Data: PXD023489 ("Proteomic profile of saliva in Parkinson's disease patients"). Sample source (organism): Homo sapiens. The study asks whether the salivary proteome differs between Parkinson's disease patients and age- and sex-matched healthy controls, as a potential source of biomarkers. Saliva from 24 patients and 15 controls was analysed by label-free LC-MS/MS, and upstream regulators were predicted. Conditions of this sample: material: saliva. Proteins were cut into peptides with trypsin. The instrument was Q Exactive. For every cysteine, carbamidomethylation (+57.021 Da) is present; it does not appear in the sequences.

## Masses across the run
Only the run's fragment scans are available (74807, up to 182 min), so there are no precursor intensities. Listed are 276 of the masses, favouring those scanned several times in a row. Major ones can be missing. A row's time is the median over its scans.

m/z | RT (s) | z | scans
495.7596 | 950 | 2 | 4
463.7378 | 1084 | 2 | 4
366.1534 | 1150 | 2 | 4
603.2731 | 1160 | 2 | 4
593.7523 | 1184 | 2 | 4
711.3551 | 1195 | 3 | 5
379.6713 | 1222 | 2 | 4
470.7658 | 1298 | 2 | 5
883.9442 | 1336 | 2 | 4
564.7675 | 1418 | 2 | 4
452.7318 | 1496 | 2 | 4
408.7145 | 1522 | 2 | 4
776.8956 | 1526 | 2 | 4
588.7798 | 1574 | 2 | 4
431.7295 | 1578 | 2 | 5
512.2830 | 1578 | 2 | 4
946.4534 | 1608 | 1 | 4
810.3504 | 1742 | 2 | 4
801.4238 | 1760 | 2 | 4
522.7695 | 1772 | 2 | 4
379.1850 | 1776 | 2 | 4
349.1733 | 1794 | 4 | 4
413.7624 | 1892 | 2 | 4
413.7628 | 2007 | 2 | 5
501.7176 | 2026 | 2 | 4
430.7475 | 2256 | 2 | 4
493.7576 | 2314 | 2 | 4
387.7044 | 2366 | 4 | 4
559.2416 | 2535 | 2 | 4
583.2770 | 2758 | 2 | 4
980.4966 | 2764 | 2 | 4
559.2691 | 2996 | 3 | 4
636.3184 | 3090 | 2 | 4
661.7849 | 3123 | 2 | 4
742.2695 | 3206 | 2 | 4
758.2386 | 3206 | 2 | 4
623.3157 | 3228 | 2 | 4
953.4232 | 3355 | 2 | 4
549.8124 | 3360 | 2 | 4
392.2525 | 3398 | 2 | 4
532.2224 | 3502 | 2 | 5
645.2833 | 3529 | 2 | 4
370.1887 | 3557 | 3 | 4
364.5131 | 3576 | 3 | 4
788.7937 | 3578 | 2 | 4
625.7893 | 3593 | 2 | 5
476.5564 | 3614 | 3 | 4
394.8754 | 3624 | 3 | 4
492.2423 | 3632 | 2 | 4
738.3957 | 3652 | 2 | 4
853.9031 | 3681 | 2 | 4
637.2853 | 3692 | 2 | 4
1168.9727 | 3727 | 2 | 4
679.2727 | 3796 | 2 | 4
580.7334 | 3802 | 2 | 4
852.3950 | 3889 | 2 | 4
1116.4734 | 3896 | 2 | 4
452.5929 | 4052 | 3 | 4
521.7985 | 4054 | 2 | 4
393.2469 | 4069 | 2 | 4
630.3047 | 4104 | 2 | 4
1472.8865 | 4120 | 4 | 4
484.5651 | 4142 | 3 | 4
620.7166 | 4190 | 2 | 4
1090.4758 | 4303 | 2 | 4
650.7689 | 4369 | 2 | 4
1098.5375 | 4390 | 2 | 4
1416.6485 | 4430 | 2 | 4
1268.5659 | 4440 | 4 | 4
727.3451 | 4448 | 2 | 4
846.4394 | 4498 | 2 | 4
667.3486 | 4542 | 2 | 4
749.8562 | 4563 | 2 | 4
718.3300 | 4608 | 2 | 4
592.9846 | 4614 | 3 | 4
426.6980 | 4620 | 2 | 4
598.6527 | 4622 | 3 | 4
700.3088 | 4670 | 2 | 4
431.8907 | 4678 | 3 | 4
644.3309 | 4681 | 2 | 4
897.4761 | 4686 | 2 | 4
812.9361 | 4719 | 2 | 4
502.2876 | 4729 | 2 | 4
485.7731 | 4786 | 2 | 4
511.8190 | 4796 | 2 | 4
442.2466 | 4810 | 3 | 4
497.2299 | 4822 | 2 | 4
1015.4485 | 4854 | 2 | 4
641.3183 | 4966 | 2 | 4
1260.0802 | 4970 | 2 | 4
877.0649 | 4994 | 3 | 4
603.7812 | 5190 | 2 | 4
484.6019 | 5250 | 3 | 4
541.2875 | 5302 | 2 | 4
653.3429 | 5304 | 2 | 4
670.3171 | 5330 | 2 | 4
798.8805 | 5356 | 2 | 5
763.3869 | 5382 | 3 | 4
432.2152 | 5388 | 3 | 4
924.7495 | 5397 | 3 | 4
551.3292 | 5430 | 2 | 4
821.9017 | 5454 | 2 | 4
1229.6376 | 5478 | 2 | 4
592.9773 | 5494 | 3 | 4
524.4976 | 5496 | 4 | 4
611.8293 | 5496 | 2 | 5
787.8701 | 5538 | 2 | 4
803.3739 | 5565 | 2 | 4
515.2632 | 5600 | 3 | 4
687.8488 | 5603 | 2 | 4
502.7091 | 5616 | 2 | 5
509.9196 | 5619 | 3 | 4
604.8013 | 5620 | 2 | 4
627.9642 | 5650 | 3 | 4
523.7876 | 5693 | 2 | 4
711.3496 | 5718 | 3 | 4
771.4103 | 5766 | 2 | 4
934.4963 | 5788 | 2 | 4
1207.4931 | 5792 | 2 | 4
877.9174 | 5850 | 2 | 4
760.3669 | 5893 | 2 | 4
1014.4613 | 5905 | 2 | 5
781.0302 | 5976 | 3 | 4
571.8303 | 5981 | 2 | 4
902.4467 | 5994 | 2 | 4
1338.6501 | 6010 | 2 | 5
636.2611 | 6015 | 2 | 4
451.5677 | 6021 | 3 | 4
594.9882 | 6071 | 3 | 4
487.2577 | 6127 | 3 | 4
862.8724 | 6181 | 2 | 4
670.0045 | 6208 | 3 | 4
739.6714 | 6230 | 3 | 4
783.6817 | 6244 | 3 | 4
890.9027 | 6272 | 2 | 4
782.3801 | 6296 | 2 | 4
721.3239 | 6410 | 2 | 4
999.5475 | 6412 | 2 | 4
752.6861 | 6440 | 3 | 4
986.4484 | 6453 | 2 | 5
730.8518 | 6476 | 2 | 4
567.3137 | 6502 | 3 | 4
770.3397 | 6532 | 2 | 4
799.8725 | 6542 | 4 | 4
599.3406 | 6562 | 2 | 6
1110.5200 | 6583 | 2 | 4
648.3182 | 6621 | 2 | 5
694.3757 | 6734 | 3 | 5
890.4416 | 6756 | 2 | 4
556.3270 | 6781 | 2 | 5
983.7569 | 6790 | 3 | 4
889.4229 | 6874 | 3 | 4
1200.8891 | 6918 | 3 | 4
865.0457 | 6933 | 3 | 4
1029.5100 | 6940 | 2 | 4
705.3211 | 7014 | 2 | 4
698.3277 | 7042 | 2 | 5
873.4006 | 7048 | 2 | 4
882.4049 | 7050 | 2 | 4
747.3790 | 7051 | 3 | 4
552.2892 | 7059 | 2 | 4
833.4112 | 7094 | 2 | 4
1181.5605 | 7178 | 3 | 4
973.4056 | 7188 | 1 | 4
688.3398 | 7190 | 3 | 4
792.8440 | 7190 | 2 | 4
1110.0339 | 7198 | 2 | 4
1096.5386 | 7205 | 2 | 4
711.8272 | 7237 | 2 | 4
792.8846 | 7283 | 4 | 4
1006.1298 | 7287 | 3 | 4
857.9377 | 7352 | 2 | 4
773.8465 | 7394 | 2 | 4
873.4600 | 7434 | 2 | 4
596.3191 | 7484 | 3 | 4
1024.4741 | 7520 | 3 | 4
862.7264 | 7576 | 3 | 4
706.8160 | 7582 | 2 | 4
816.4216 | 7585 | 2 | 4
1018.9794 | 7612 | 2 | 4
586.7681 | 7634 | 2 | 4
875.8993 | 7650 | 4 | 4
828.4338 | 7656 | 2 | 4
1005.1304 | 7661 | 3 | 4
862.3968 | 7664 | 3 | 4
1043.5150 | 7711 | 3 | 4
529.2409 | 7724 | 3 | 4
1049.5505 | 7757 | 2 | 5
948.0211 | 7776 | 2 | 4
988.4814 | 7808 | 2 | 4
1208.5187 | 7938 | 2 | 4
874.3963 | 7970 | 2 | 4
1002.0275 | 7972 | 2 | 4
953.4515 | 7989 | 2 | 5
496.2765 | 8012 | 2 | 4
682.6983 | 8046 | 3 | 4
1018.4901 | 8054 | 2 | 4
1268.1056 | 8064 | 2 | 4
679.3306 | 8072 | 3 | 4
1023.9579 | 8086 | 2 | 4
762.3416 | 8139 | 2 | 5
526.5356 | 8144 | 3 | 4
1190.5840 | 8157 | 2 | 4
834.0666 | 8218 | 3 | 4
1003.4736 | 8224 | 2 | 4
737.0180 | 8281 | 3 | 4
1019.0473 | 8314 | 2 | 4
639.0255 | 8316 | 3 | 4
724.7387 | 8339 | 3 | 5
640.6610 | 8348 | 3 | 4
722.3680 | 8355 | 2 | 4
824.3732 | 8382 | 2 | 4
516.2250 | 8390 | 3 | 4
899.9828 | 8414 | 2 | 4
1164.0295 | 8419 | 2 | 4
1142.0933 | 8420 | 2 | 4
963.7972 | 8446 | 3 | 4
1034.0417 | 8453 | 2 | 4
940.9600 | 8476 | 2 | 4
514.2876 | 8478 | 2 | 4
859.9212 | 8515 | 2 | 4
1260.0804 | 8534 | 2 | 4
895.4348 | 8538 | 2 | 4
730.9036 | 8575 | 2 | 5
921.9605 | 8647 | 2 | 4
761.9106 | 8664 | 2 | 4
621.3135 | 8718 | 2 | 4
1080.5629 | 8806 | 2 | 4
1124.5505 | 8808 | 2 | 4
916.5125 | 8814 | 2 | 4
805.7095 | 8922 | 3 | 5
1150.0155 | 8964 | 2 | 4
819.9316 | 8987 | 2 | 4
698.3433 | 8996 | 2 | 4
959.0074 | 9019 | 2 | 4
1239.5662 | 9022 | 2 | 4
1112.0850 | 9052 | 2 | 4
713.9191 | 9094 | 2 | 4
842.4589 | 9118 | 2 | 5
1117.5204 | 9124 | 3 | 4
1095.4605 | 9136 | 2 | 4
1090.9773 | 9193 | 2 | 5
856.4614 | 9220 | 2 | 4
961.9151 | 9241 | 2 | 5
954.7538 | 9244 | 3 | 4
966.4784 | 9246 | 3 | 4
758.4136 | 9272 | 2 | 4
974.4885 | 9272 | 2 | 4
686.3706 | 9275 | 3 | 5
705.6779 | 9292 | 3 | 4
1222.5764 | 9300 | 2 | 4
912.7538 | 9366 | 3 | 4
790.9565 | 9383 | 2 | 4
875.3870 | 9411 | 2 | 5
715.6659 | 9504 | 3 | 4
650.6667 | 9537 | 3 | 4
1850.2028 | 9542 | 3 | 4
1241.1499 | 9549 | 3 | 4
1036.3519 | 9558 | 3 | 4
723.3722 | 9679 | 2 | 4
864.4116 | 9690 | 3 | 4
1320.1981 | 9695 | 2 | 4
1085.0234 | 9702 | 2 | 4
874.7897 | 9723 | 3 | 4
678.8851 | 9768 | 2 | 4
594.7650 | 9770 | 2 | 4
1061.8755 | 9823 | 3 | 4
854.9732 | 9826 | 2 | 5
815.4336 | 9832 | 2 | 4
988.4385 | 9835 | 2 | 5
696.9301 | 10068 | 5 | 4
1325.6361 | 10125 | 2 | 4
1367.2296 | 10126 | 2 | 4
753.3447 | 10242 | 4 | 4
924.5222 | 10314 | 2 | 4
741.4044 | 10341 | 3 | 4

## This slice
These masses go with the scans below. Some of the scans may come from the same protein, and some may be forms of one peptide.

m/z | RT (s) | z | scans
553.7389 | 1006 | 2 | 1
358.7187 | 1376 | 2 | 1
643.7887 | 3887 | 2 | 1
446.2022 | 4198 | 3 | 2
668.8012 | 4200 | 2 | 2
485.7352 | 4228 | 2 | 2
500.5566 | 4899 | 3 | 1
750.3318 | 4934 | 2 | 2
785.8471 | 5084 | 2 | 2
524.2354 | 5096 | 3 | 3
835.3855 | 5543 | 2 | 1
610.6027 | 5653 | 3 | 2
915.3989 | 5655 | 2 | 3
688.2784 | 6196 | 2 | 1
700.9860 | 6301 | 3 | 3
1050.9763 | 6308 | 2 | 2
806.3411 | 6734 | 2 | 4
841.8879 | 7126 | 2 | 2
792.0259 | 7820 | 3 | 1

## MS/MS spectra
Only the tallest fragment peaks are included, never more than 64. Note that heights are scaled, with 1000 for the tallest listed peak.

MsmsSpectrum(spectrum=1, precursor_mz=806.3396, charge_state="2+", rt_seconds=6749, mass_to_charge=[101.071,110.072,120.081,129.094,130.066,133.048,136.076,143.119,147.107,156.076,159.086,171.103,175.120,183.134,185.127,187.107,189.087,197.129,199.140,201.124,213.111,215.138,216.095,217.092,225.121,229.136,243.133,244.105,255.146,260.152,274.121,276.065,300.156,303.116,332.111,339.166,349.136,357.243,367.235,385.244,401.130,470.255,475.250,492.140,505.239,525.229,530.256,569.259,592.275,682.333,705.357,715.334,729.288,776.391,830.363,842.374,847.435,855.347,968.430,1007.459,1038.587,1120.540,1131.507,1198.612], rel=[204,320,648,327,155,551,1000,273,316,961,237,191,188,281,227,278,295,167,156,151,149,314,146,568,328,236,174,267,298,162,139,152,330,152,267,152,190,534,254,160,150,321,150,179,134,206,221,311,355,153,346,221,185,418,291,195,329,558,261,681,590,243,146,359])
Identified fragments: immonium H 110.07; immonium Y 136.08; y1 156.08; a2 189.09; y2 255.15; b3 332.11; b4 492.14; y4 505.24; y5 592.28; y6 705.36; y7 776.39; y8 847.44; y9 1007.46; y10 1120.54
First choice: SEDCLCAALSSYVH
Match confidence: confident

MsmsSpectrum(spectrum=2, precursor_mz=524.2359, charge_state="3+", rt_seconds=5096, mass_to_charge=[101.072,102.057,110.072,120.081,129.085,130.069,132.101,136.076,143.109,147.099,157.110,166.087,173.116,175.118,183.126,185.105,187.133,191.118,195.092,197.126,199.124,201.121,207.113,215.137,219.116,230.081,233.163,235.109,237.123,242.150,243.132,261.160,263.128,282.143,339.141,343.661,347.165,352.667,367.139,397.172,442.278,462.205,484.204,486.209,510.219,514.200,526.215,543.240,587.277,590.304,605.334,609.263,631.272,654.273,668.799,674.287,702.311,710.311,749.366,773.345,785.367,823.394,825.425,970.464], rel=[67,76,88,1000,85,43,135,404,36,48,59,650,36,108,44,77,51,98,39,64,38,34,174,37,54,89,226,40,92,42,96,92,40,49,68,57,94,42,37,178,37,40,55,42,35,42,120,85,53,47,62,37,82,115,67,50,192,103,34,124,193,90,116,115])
Identified fragments: immonium H 110.07; immonium F 120.08; immonium Y 136.08; y1-H2O 157.11; y1 175.12; a2 207.11; b2 235.11; y3 347.17; GDGH internal 367.14; y5 609.26; y12++ 668.80; y6 710.31; y7 823.39; y8 970.46
First choice: AYGDGHFITFDGDR
Match confidence: probable

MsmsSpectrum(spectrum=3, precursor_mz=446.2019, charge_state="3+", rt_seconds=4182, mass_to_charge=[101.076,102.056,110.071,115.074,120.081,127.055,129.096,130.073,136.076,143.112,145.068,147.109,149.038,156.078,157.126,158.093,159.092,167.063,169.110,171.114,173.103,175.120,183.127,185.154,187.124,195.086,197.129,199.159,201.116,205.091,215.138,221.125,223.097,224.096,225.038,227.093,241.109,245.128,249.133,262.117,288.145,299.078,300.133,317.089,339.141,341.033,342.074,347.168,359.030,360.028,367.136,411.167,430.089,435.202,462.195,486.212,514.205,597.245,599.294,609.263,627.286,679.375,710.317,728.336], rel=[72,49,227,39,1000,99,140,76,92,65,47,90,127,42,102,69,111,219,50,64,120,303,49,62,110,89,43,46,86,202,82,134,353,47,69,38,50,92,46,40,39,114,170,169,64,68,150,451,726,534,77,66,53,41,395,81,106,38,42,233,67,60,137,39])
Against scan 2, this peptide measures about 234.10 Da lighter. Shared peaks include that scan's y1, y3, y5 and y6.
Identified fragments: immonium H 110.07; immonium F 120.08; y1-NH3 158.09; y1 175.12; a4 339.14; y3 347.17; b4 367.14; y4 462.20; a5 486.21; b5 514.21; a6 599.29; y5 609.26; b6 627.29; y6 710.32; b7 728.34
First choice: GDGHFITFDGDR
Match confidence: confident

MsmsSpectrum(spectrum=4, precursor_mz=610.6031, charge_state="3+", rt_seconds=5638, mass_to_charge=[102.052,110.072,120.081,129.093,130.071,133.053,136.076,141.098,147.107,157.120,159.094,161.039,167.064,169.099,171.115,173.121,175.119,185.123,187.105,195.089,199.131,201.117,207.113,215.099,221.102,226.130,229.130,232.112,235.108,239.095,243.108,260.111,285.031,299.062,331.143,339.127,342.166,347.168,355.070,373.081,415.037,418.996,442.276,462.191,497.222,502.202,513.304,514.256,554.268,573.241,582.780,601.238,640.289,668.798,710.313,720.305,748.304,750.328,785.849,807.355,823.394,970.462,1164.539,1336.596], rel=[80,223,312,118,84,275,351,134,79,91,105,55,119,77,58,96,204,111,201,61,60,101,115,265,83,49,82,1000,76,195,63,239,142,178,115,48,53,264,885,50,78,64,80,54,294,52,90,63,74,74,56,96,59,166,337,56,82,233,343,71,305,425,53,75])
Compared with scan 2, this peptide measures about 259.10 Da heavier. The peaks in common include scan 2's y1, y3, y6, y7, y8 and y12++.
Identified fragments: immonium H 110.07; immonium F 120.08; immonium Y 136.08; VA internal 171.12; y1 175.12; GH internal 195.09; AY-CO internal 207.11; a2 232.11; AY internal 235.11; b2 260.11; b3 331.14; y3 347.17; y4 462.19; y9++ 554.27; y10++ 582.78; y11++ 640.29; y12++ 668.80; y6 710.31; y13++ 750.33; y14++ 785.85; y7 823.39; y8 970.46; y10 1164.54; y12 1336.60
First choice: CVAYGDGHFITFDGDR
Match confidence: confident

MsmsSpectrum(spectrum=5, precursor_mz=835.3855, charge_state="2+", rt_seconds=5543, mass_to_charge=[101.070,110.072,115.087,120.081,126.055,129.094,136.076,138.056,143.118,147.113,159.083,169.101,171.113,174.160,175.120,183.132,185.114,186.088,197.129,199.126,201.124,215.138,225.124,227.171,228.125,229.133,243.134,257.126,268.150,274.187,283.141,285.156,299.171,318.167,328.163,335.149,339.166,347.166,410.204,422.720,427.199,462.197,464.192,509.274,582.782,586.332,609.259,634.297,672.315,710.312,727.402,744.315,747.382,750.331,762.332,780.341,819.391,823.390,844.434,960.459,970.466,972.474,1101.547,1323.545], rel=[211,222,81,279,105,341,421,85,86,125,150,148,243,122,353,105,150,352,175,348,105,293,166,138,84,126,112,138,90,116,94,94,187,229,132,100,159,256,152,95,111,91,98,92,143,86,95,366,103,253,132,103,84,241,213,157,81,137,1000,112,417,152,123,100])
Against scan 2, the neutral mass is about 99.07 Da heavier. Shared peaks include scan 2's y1, y3, y5, y6, y7 and y8.
Identified fragments: immonium H 110.07; immonium F 120.08; immonium Y 136.08; a2 143.12; b2 171.11; y1 175.12; y3 347.17; y4 462.20; FITF internal 509.27; y10++ 582.78; y5 609.26; y6 710.31; y13++ 750.33; y7 823.39; b9 960.46; y8 970.47
First choice: VAYGDGHFITFDGDR
Match confidence: confident

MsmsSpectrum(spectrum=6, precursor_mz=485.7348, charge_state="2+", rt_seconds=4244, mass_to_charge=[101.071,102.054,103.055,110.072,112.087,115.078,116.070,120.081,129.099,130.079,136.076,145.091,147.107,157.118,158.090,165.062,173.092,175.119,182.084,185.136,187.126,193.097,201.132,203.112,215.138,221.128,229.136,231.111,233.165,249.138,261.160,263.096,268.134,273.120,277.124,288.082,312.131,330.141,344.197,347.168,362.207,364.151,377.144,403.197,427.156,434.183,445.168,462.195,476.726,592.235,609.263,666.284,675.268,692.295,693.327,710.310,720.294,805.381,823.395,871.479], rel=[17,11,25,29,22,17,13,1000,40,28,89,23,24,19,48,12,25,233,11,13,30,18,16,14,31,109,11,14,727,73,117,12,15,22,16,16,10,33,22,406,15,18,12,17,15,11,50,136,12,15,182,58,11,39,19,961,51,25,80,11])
Compared with scan 3, this peptide measures about 366.13 Da lighter. Recurring here: that scan's y1, y3, y4, y5 and y6. Moved by the same mass: scan 3's b6 to 261.16 (b2 here), b7 to 362.21 (b3 here).
Identified fragments: immonium R-NH3 112.09; immonium F 120.08; y1-NH3 158.09; y1 175.12; IT internal 215.14; a2 233.17; b2 261.16; y2-NH3 273.12; DGD internal 288.08; y3-NH3 330.14; b3-H2O 344.20; y3 347.17; b3 362.21; TFD internal 364.15; y7-H2O++ 403.20; y4-NH3 445.17; y4 462.20; parent-H2O++ 476.73; y5-NH3 592.24; y5 609.26; y6-H2O 692.30; y6 710.31; y7-H2O 805.38; y7 823.40
First choice: FITFDGDR
Match confidence: confident

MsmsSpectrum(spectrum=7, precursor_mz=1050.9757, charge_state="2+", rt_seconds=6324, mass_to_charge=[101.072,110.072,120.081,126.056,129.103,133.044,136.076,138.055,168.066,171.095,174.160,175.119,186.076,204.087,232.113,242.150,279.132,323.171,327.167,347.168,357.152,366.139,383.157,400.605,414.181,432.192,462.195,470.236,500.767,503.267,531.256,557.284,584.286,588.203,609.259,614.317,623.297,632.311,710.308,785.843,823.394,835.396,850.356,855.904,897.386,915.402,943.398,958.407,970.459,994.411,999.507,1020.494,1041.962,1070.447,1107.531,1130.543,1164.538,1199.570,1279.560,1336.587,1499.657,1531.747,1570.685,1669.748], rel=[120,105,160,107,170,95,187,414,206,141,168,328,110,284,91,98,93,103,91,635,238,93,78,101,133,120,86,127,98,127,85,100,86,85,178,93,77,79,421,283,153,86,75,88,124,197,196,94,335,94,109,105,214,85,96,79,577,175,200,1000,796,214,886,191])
Relative to scan 4, this peptide measures about 271.15 Da heavier. The peaks in common include that scan's y3, y4, y6, y7, y8, y10, y12 and y14++. Moved by the same mass: that scan's b2 to 531.26 (b5 here).
Identified fragments: immonium H 110.07; immonium F 120.08; immonium C(cam) 133.04; immonium Y 136.08; y1 175.12; y3 347.17; b4-H2O 414.18; b4 432.19; y4 462.20; b5 531.26; b6-H2O 584.29; y5 609.26; y6 710.31; y14++ 785.84; y7 823.39; y15++ 835.40; b17-H2O++ 897.39; y16++ 915.40; y8 970.46; b10 994.41; parent-H2O++ 1041.96; y9 1107.53; y10 1164.54; y11 1279.56; y12 1336.59; y13 1499.66; y14 1570.69; y15 1669.75
First choice: LGTCVAYGDGHFITFDGDR
Match confidence: confident

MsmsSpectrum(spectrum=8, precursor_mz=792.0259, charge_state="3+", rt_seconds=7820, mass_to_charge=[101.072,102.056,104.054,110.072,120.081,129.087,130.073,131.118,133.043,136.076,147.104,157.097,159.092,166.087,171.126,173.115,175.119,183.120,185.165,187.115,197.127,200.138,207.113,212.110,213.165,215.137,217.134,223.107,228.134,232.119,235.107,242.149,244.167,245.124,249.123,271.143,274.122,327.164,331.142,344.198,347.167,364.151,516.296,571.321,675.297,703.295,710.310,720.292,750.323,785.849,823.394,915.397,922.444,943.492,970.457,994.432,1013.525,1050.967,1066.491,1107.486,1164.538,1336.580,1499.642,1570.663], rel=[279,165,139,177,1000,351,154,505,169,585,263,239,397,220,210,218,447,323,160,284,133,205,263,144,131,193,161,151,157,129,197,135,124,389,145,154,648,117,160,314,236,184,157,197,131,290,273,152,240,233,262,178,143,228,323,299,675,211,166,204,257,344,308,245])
Relative to scan 7, this peptide measures about 273.12 Da heavier. Shared peaks include scan 7's y7, y8, y10, y12, y13, y14, y14++ and y16++.
Identified fragments: immonium H 110.07; immonium F 120.08; immonium C(cam) 133.04; immonium Y 136.08; y1 175.12; b2 274.12; CLG internal 331.14; y3 347.17; TFD internal 364.15; y6 710.31; y13++ 750.32; y14++ 785.85; y7 823.39; y16++ 915.40; y8 970.46; y18++ 994.43; y19++ 1050.97; y10 1164.54; y12 1336.58; y13 1499.64; y14 1570.66
First choice: LCLGTCVAYGDGHFITFDGDR
Match confidence: confident

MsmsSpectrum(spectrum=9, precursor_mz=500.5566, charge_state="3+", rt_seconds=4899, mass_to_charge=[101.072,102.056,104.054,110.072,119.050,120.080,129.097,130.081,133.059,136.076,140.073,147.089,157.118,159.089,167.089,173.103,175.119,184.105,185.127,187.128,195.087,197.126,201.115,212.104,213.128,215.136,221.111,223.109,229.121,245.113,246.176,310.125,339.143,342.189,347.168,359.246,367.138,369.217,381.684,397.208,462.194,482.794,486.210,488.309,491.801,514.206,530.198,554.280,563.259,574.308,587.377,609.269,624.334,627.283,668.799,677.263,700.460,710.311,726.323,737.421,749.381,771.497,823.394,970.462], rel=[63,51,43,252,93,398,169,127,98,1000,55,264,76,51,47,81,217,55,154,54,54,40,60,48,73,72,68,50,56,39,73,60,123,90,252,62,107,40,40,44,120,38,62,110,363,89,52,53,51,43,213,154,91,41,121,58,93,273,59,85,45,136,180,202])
Relative to scan 2, this peptide measures about 71.04 Da lighter. Shared peaks include that scan's y1, y3, y6, y7, y8 and y12++.
Identified fragments: immonium H 110.07; immonium F 120.08; immonium Y 136.08; y1 175.12; GH internal 195.09; y3 347.17; GDGH internal 367.14; y4 462.19; b5 530.20; y12++ 668.80; b6 677.26; y6 710.31; y7 823.39; y8 970.46
First choice: YGDGHFITFDGDR
Match confidence: confident

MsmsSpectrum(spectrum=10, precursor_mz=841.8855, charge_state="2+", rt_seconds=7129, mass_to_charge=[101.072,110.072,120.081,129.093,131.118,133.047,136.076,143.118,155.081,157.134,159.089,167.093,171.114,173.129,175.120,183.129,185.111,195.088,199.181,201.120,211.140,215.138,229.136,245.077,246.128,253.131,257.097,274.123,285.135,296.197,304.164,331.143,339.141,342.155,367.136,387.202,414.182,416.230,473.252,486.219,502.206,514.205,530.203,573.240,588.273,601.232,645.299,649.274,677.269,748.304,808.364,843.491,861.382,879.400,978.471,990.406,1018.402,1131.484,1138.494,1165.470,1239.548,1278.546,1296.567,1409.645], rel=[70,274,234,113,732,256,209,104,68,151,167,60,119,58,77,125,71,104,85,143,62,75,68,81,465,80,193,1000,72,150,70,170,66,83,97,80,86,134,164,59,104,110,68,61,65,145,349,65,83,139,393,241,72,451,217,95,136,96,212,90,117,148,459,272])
Identified fragments: immonium H 110.07; immonium F 120.08; immonium Y 136.08; LG-CO internal 143.12; GH-CO internal 167.09; LG internal 171.11; GH internal 195.09; a2 246.13; b2 274.12; HF internal 285.14; CLG internal 331.14; GHF internal 342.16; GDGH internal 367.14; b3 387.20; y3 416.23; y4 473.25; y5 588.27; y6 645.30; y7 808.36; y8-H2O 861.38; y8 879.40; y9 978.47; y10 1138.49; y11 1239.55; y12-H2O 1278.55; y12 1296.57; y13 1409.65
First choice: LCLGTCVAYGDGHFI
Match confidence: confident

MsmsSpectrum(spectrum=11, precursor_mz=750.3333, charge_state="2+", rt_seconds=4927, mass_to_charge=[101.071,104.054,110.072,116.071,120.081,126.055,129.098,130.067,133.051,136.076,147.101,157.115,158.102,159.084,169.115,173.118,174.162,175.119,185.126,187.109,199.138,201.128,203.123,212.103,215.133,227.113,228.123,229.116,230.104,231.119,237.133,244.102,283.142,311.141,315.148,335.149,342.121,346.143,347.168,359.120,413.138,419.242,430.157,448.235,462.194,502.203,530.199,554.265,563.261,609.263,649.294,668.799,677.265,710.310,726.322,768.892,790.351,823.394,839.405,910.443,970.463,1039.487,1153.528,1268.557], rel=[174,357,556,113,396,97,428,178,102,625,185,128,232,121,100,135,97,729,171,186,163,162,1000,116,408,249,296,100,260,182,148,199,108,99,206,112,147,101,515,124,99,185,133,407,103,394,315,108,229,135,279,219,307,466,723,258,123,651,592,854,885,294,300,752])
Same neutral mass as scan 9, at another charge and at about the same time. The peaks in common include that scan's b6, y1, y3, y4, y6, y7, y8 and y12++.
Identified fragments: immonium H 110.07; immonium F 120.08; immonium Y 136.08; y1 175.12; y3 347.17; y4 462.19; a5 502.20; b5 530.20; y9++ 554.27; y5 609.26; y12++ 668.80; b6 677.27; y6 710.31; b7 790.35; y7 823.39; y8 970.46
First choice: YGDGHFITFDGDR
Match confidence: confident

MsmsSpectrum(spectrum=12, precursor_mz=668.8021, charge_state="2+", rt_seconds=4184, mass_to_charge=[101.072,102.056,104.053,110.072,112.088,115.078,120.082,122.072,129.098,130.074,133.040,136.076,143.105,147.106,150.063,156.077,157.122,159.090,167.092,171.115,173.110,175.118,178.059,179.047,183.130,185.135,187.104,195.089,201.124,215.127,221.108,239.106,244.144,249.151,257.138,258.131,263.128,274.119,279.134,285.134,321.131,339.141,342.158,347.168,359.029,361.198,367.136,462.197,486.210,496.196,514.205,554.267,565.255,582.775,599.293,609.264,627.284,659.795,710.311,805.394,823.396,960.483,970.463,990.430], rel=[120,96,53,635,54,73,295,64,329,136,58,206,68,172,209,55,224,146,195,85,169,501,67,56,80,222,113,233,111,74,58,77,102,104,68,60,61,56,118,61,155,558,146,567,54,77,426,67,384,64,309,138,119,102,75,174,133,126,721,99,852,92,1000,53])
The same neutral mass as scan 3, in a different charge state and at about the same time. The peaks in common include scan 3's b4, b5, b6, y1, y3, y4, y5 and y6.
Identified fragments: immonium H 110.07; immonium R-NH3 112.09; immonium F 120.08; GH-CO internal 167.09; y1 175.12; GH internal 195.09; HF-CO internal 257.14; HF internal 285.13; a4 339.14; GHF internal 342.16; y3 347.17; b4 367.14; y4 462.20; a5 486.21; b5-H2O 496.20; b5 514.21; y9++ 554.27; y10++ 582.78; a6 599.29; y5 609.26; b6 627.28; parent-H2O++ 659.80; y6 710.31; y7 823.40; y8 970.46; b9 990.43
First choice: GDGHFITFDGDR
Match confidence: confident

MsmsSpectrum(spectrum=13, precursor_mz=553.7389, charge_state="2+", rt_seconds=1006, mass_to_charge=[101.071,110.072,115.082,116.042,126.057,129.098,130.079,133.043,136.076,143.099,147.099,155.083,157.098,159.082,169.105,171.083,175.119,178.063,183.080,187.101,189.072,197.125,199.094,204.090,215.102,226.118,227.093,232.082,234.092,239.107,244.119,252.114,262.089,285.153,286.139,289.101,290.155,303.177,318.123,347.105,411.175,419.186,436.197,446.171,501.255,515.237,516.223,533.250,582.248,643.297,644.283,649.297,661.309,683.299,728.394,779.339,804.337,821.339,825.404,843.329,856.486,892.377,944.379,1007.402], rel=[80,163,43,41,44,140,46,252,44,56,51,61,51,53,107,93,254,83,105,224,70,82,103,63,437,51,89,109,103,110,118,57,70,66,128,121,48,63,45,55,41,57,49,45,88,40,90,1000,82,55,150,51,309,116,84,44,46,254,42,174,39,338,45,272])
Identified fragments: immonium Q 101.07; immonium C(cam) 133.04; y1 175.12; b2 215.10; QP internal 226.12; b3 286.14; y2-NH3 318.12; DAC internal 347.11; y6++ 411.18; y3 436.20; b4 446.17; y4-H2O 515.24; y4-NH3 516.22; y4 533.25; y5-H2O 643.30; y5-NH3 644.28; y5 661.31; y6 821.34; y7 892.38; y8 1007.40
First choice: VDACQPTCR
Match confidence: confident

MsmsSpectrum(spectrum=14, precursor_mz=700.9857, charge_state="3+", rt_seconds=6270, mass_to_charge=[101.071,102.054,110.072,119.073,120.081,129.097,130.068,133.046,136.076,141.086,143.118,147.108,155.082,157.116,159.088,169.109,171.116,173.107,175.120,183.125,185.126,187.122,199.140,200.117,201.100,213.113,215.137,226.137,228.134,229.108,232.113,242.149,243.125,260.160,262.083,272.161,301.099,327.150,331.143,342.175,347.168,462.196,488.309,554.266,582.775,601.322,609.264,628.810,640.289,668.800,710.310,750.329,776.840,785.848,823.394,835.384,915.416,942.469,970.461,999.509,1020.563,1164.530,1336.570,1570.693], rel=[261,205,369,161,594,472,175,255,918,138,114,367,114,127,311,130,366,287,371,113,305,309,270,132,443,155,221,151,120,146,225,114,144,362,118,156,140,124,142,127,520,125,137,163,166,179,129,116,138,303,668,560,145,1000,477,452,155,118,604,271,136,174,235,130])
The same neutral mass as scan 7, in a different charge state. Recurring here: scan 7's y5, y6, y7, y8, y10, y14, y14++ and y15++.
Identified fragments: immonium H 110.07; immonium F 120.08; immonium Y 136.08; a2 143.12; b2 171.12; y1 175.12; IT internal 215.14; b3 272.16; CVA internal 331.14; y3 347.17; y4 462.20; y9++ 554.27; y10++ 582.78; y5 609.26; y11++ 640.29; y12++ 668.80; y6 710.31; y13++ 750.33; y14-H2O++ 776.84; y14++ 785.85; y7 823.39; y15++ 835.38; y8 970.46; y10 1164.53; y14 1570.69
First choice: LGTCVAYGDGHFITFDGDR
Match confidence: confident

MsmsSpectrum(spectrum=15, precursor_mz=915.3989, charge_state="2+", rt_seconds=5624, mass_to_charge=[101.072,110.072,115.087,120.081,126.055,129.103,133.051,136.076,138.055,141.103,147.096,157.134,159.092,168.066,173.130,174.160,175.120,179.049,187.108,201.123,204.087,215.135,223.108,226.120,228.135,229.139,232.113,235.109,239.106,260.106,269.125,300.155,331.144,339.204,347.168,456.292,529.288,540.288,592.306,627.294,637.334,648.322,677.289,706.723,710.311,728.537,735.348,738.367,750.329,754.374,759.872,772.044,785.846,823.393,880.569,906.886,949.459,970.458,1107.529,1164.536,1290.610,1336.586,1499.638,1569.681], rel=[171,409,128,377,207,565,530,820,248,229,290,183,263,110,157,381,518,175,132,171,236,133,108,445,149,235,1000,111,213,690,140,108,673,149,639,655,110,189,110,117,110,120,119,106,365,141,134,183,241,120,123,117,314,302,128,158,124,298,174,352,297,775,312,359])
The same neutral mass as scan 4, in a different charge state and at about the same time. Recurring here: that scan's y3, y6, y7, y8, y10, y12, y13++ and y14++.
Identified fragments: immonium H 110.07; immonium F 120.08; immonium Y 136.08; y1 175.12; a2 232.11; AY internal 235.11; b2 260.11; b3 331.14; y3 347.17; y6 710.31; y13++ 750.33; y14++ 785.85; y7 823.39; parent-NH3++ 906.89; y8 970.46; y9 1107.53; y10 1164.54; y12 1336.59; y13 1499.64
First choice: CVAYGDGHFITFDGDR
Match confidence: confident

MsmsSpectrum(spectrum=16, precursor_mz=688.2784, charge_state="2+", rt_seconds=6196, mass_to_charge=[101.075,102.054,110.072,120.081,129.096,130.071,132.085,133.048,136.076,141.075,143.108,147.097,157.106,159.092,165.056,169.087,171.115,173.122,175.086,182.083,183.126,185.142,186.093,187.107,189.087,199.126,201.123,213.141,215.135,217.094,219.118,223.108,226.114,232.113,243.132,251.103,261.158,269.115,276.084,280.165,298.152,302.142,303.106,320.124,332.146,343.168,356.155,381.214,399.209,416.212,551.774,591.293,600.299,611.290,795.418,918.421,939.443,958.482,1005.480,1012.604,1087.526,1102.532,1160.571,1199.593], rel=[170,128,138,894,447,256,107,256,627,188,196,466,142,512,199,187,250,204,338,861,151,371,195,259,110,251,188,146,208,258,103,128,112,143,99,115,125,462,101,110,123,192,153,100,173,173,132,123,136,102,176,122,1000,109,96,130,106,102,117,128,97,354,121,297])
Identified fragments: immonium E 102.05; immonium Y 136.08; y1 182.08; a2 189.09; y2-H2O 251.10; y2 269.12
First choice: SEDCLCAALSSY
Match confidence: possible

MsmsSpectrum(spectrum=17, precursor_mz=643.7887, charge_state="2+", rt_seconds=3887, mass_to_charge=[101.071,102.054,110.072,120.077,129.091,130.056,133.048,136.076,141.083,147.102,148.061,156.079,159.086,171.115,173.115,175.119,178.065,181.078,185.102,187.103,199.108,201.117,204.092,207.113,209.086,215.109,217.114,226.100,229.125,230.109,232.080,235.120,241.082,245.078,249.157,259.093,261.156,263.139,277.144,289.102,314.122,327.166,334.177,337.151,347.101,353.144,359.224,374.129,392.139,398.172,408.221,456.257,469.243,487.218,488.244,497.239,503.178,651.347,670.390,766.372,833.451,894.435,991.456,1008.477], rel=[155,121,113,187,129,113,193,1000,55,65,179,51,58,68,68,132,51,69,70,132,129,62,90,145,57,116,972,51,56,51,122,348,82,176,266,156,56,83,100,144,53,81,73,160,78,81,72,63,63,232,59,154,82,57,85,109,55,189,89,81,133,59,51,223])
Identified fragments: immonium Q 101.07; y1-H2O 102.05; immonium Y 136.08; y2-H2O 199.11; a2 207.11; y2 217.11; y3-H2O 327.17; AYV internal 334.18; DAC internal 347.10; b3 398.17; a4 469.24; b4 497.24
First choice: YAYVVDACQPT
Match confidence: possible

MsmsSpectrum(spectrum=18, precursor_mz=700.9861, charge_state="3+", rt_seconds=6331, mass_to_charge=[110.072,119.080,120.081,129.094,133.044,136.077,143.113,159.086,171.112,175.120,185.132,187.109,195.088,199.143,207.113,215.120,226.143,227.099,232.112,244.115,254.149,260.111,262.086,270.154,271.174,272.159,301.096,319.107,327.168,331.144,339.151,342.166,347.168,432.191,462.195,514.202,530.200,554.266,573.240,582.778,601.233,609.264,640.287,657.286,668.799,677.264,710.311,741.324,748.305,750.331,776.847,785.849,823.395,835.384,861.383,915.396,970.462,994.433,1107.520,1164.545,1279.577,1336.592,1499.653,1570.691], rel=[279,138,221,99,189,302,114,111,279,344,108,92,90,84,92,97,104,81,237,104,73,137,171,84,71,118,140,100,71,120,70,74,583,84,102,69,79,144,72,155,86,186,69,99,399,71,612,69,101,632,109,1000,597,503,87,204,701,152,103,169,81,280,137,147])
Same neutral mass as scan 7, in a different charge state and at about the same time. Shared peaks include scan 7's y10, y11, y12, y13, y14, y14++, y15++ and y16++.
Identified fragments: immonium H 110.07; immonium F 120.08; immonium C(cam) 133.04; immonium Y 136.08; b2 171.11; y1 175.12; GH internal 195.09; b3-H2O 254.15; TC internal 262.09; b3 272.16; GTC-H2O internal 301.10; GTC internal 319.11; CVA internal 331.14; y3 347.17; b4 432.19; y4 462.20; y9++ 554.27; y10++ 582.78; y5 609.26; y11++ 640.29; y12++ 668.80; y6 710.31; y13-H2O++ 741.32; y13++ 750.33; y14-H2O++ 776.85; y14++ 785.85; y7 823.40; y15++ 835.38; y16++ 915.40; y8 970.46; b10 994.43; y9 1107.52; y10 1164.55; y11 1279.58; y12 1336.59; y13 1499.65; y14 1570.69
First choice: LGTCVAYGDGHFITFDGDR
Match confidence: confident

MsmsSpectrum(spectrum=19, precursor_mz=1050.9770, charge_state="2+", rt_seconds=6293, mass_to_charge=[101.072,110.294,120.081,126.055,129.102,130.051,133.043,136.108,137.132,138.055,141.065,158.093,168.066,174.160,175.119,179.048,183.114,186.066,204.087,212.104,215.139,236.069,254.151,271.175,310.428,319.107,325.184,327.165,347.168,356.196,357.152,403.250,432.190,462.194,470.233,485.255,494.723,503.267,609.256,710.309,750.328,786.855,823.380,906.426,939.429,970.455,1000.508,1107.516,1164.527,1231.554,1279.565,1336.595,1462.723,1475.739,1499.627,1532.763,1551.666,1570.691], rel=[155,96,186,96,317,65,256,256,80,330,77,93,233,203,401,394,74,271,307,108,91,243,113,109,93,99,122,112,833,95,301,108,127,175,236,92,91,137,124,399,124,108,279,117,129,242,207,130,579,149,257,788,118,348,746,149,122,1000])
The same precursor as scan 7. Shared peaks include that scan's y7, y8, y9, y10, y11, y12, y13 and y14.
Identified fragments: immonium F 120.08; immonium C(cam) 133.04; y1-NH3 158.09; y1 175.12; IT internal 215.14; b3-H2O 254.15; GTC internal 319.11; y3 347.17; b4 432.19; y4 462.19; y5 609.26; y6 710.31; y13++ 750.33; y7 823.38; y8 970.46; y9 1107.52; y10 1164.53; y11 1279.57; y12 1336.60; y13 1499.63; y14 1570.69
First choice: LGTCVAYGDGHFITFDGDR
Match confidence: confident

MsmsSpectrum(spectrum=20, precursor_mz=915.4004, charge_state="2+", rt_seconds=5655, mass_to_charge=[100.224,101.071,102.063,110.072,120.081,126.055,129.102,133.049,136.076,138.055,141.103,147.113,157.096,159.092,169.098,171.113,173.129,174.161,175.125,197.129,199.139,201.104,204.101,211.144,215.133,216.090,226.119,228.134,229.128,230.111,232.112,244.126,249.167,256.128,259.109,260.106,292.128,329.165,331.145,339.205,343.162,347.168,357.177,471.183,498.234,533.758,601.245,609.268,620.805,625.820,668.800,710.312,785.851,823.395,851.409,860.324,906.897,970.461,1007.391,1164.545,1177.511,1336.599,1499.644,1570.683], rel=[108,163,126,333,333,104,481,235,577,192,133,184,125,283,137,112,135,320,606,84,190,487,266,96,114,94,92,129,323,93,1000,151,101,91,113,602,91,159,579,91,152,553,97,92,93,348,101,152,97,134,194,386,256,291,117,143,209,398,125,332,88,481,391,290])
Same neutral mass as scan 4, at another charge and at about the same time. Shared peaks include that scan's y3, y6, y7, y8, y10, y12, y12++ and y14++.
Identified fragments: immonium H 110.07; immonium F 120.08; immonium Y 136.08; VA internal 171.11; a2 232.11; b2 260.11; AYG internal 292.13; b3 331.15; y3 347.17; y5 609.27; y12++ 668.80; y6 710.31; y14++ 785.85; y7 823.40; b8 860.32; parent-NH3++ 906.90; y8 970.46; b9 1007.39; y10 1164.55; y12 1336.60; y13 1499.64; y14 1570.68
First choice: CVAYGDGHFITFDGDR
Match confidence: confident

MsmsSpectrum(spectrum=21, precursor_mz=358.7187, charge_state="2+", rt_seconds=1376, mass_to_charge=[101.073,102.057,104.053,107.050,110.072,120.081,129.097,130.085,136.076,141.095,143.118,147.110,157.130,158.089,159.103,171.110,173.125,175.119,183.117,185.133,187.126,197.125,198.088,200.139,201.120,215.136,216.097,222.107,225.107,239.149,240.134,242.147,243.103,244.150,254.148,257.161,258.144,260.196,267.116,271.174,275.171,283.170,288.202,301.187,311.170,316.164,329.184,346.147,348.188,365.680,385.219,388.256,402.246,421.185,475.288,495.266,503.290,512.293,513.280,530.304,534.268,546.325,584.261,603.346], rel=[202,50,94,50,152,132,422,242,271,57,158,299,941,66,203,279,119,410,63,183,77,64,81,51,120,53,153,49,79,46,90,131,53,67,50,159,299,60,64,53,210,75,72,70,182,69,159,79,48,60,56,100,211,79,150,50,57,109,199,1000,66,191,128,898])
Identified fragments: y1-NH3 130.09; a2 143.12; y1 147.11; b2 171.11; GAS-H2O internal 198.09; GAS internal 216.10; b3 242.15; y2-H2O 257.16; y2-NH3 258.14; y2 275.17; a4 301.19; b4-H2O 311.17; b4 329.18; y3 388.26; y4 475.29; y5 546.33; y6 603.35
First choice: LGASLQK
Match confidence: confident

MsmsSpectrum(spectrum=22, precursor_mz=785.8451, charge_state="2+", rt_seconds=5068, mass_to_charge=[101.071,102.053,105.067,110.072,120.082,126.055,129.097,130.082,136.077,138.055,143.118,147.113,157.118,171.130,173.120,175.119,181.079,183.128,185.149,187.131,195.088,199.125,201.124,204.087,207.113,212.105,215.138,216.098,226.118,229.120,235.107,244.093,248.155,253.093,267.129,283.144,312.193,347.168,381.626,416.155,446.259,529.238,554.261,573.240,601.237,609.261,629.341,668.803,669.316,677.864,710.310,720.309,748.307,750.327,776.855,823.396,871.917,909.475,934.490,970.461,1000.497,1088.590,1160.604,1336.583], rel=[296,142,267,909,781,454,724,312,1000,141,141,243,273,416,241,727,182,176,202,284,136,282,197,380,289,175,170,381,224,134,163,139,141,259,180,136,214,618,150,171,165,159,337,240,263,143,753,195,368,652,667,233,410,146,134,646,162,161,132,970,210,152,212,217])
Same neutral mass as scan 2, at another charge and at about the same time. Recurring here: scan 2's b2, y1, y3, y5, y6, y7, y8 and y12++.
Identified fragments: immonium H 110.07; immonium F 120.08; immonium Y 136.08; y1 175.12; GH internal 195.09; a2 207.11; IT internal 215.14; b2 235.11; y3 347.17; y9++ 554.26; a6 573.24; b6 601.24; y5 609.26; y12++ 668.80; y6 710.31; a7 720.31; b7 748.31; y13++ 750.33; parent-H2O++ 776.86; y7 823.40; y8 970.46; y12 1336.58
First choice: AYGDGHFITFDGDR
Match confidence: probable

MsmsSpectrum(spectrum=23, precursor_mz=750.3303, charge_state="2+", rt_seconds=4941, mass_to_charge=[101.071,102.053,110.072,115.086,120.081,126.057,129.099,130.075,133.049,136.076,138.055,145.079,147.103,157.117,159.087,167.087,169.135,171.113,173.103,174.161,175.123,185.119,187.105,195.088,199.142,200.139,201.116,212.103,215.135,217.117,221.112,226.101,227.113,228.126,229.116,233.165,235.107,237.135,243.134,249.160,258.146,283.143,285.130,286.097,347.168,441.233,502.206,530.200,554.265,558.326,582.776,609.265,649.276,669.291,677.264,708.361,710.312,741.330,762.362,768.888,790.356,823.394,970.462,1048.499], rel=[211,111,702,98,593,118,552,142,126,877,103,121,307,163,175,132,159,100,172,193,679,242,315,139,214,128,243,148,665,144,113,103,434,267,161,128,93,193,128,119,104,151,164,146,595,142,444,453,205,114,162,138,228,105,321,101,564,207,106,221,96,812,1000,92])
The same neutral mass as scan 9, at another charge. The peaks in common include scan 9's b5, b6, y3, y6, y7 and y8.
Identified fragments: immonium H 110.07; immonium F 120.08; immonium Y 136.08; GH internal 195.09; y3 347.17; a5 502.21; b5 530.20; y9++ 554.27; y10++ 582.78; y5 609.27; a6 649.28; b6 677.26; y6 710.31; parent-H2O++ 741.33; a7 762.36; b7 790.36; y7 823.39; y8 970.46
First choice: YGDGHFITFDGDR
Match confidence: confident

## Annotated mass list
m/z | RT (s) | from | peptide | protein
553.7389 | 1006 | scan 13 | VDACQPTCR | MUC5B
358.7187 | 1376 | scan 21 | LGASLQK | MUC5B
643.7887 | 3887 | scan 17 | YAYVVDACQPT (uncertain) | MUC5B, if the peptide is right
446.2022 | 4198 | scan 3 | GDGHFITFDGDR | MUC5B
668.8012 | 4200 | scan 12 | GDGHFITFDGDR | MUC5B
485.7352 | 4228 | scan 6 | FITFDGDR | MUC5B
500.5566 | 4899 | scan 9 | YGDGHFITFDGDR | MUC5B
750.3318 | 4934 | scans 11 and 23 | YGDGHFITFDGDR | MUC5B
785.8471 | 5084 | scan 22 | AYGDGHFITFDGDR | MUC5B
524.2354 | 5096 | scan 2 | AYGDGHFITFDGDR | MUC5B
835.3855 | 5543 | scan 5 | VAYGDGHFITFDGDR | MUC5B
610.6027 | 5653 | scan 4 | CVAYGDGHFITFDGDR | MUC5B
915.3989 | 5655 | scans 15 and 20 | CVAYGDGHFITFDGDR | MUC5B
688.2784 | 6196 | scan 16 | SEDCLCAALSSY (only a guess) | MUC5B (or a close relative), if the peptide is right
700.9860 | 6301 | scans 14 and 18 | LGTCVAYGDGHFITFDGDR | MUC5B
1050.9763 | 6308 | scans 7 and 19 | LGTCVAYGDGHFITFDGDR | MUC5B
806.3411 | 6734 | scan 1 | SEDCLCAALSSYVH | MUC5B (or a close relative)
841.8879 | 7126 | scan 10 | LCLGTCVAYGDGHFI | MUC5B
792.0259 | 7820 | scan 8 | LCLGTCVAYGDGHFITFDGDR | MUC5B

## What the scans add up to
- Scans 1, 2, 3, 4, 5, 6, 7, 8, 9, 10, 11, 12, 13, 14, 15, 18, 19, 20, 21, 22 and 23: 12 peptides of Mucin-5B (MUC5B, Q9HC84). These scans cover residues 658-671, 705-713, 784-790 and 890-910 of its 5762 residues. 1 of the peptides could also come from a close relative. Scans 16 and 17 may belong here too.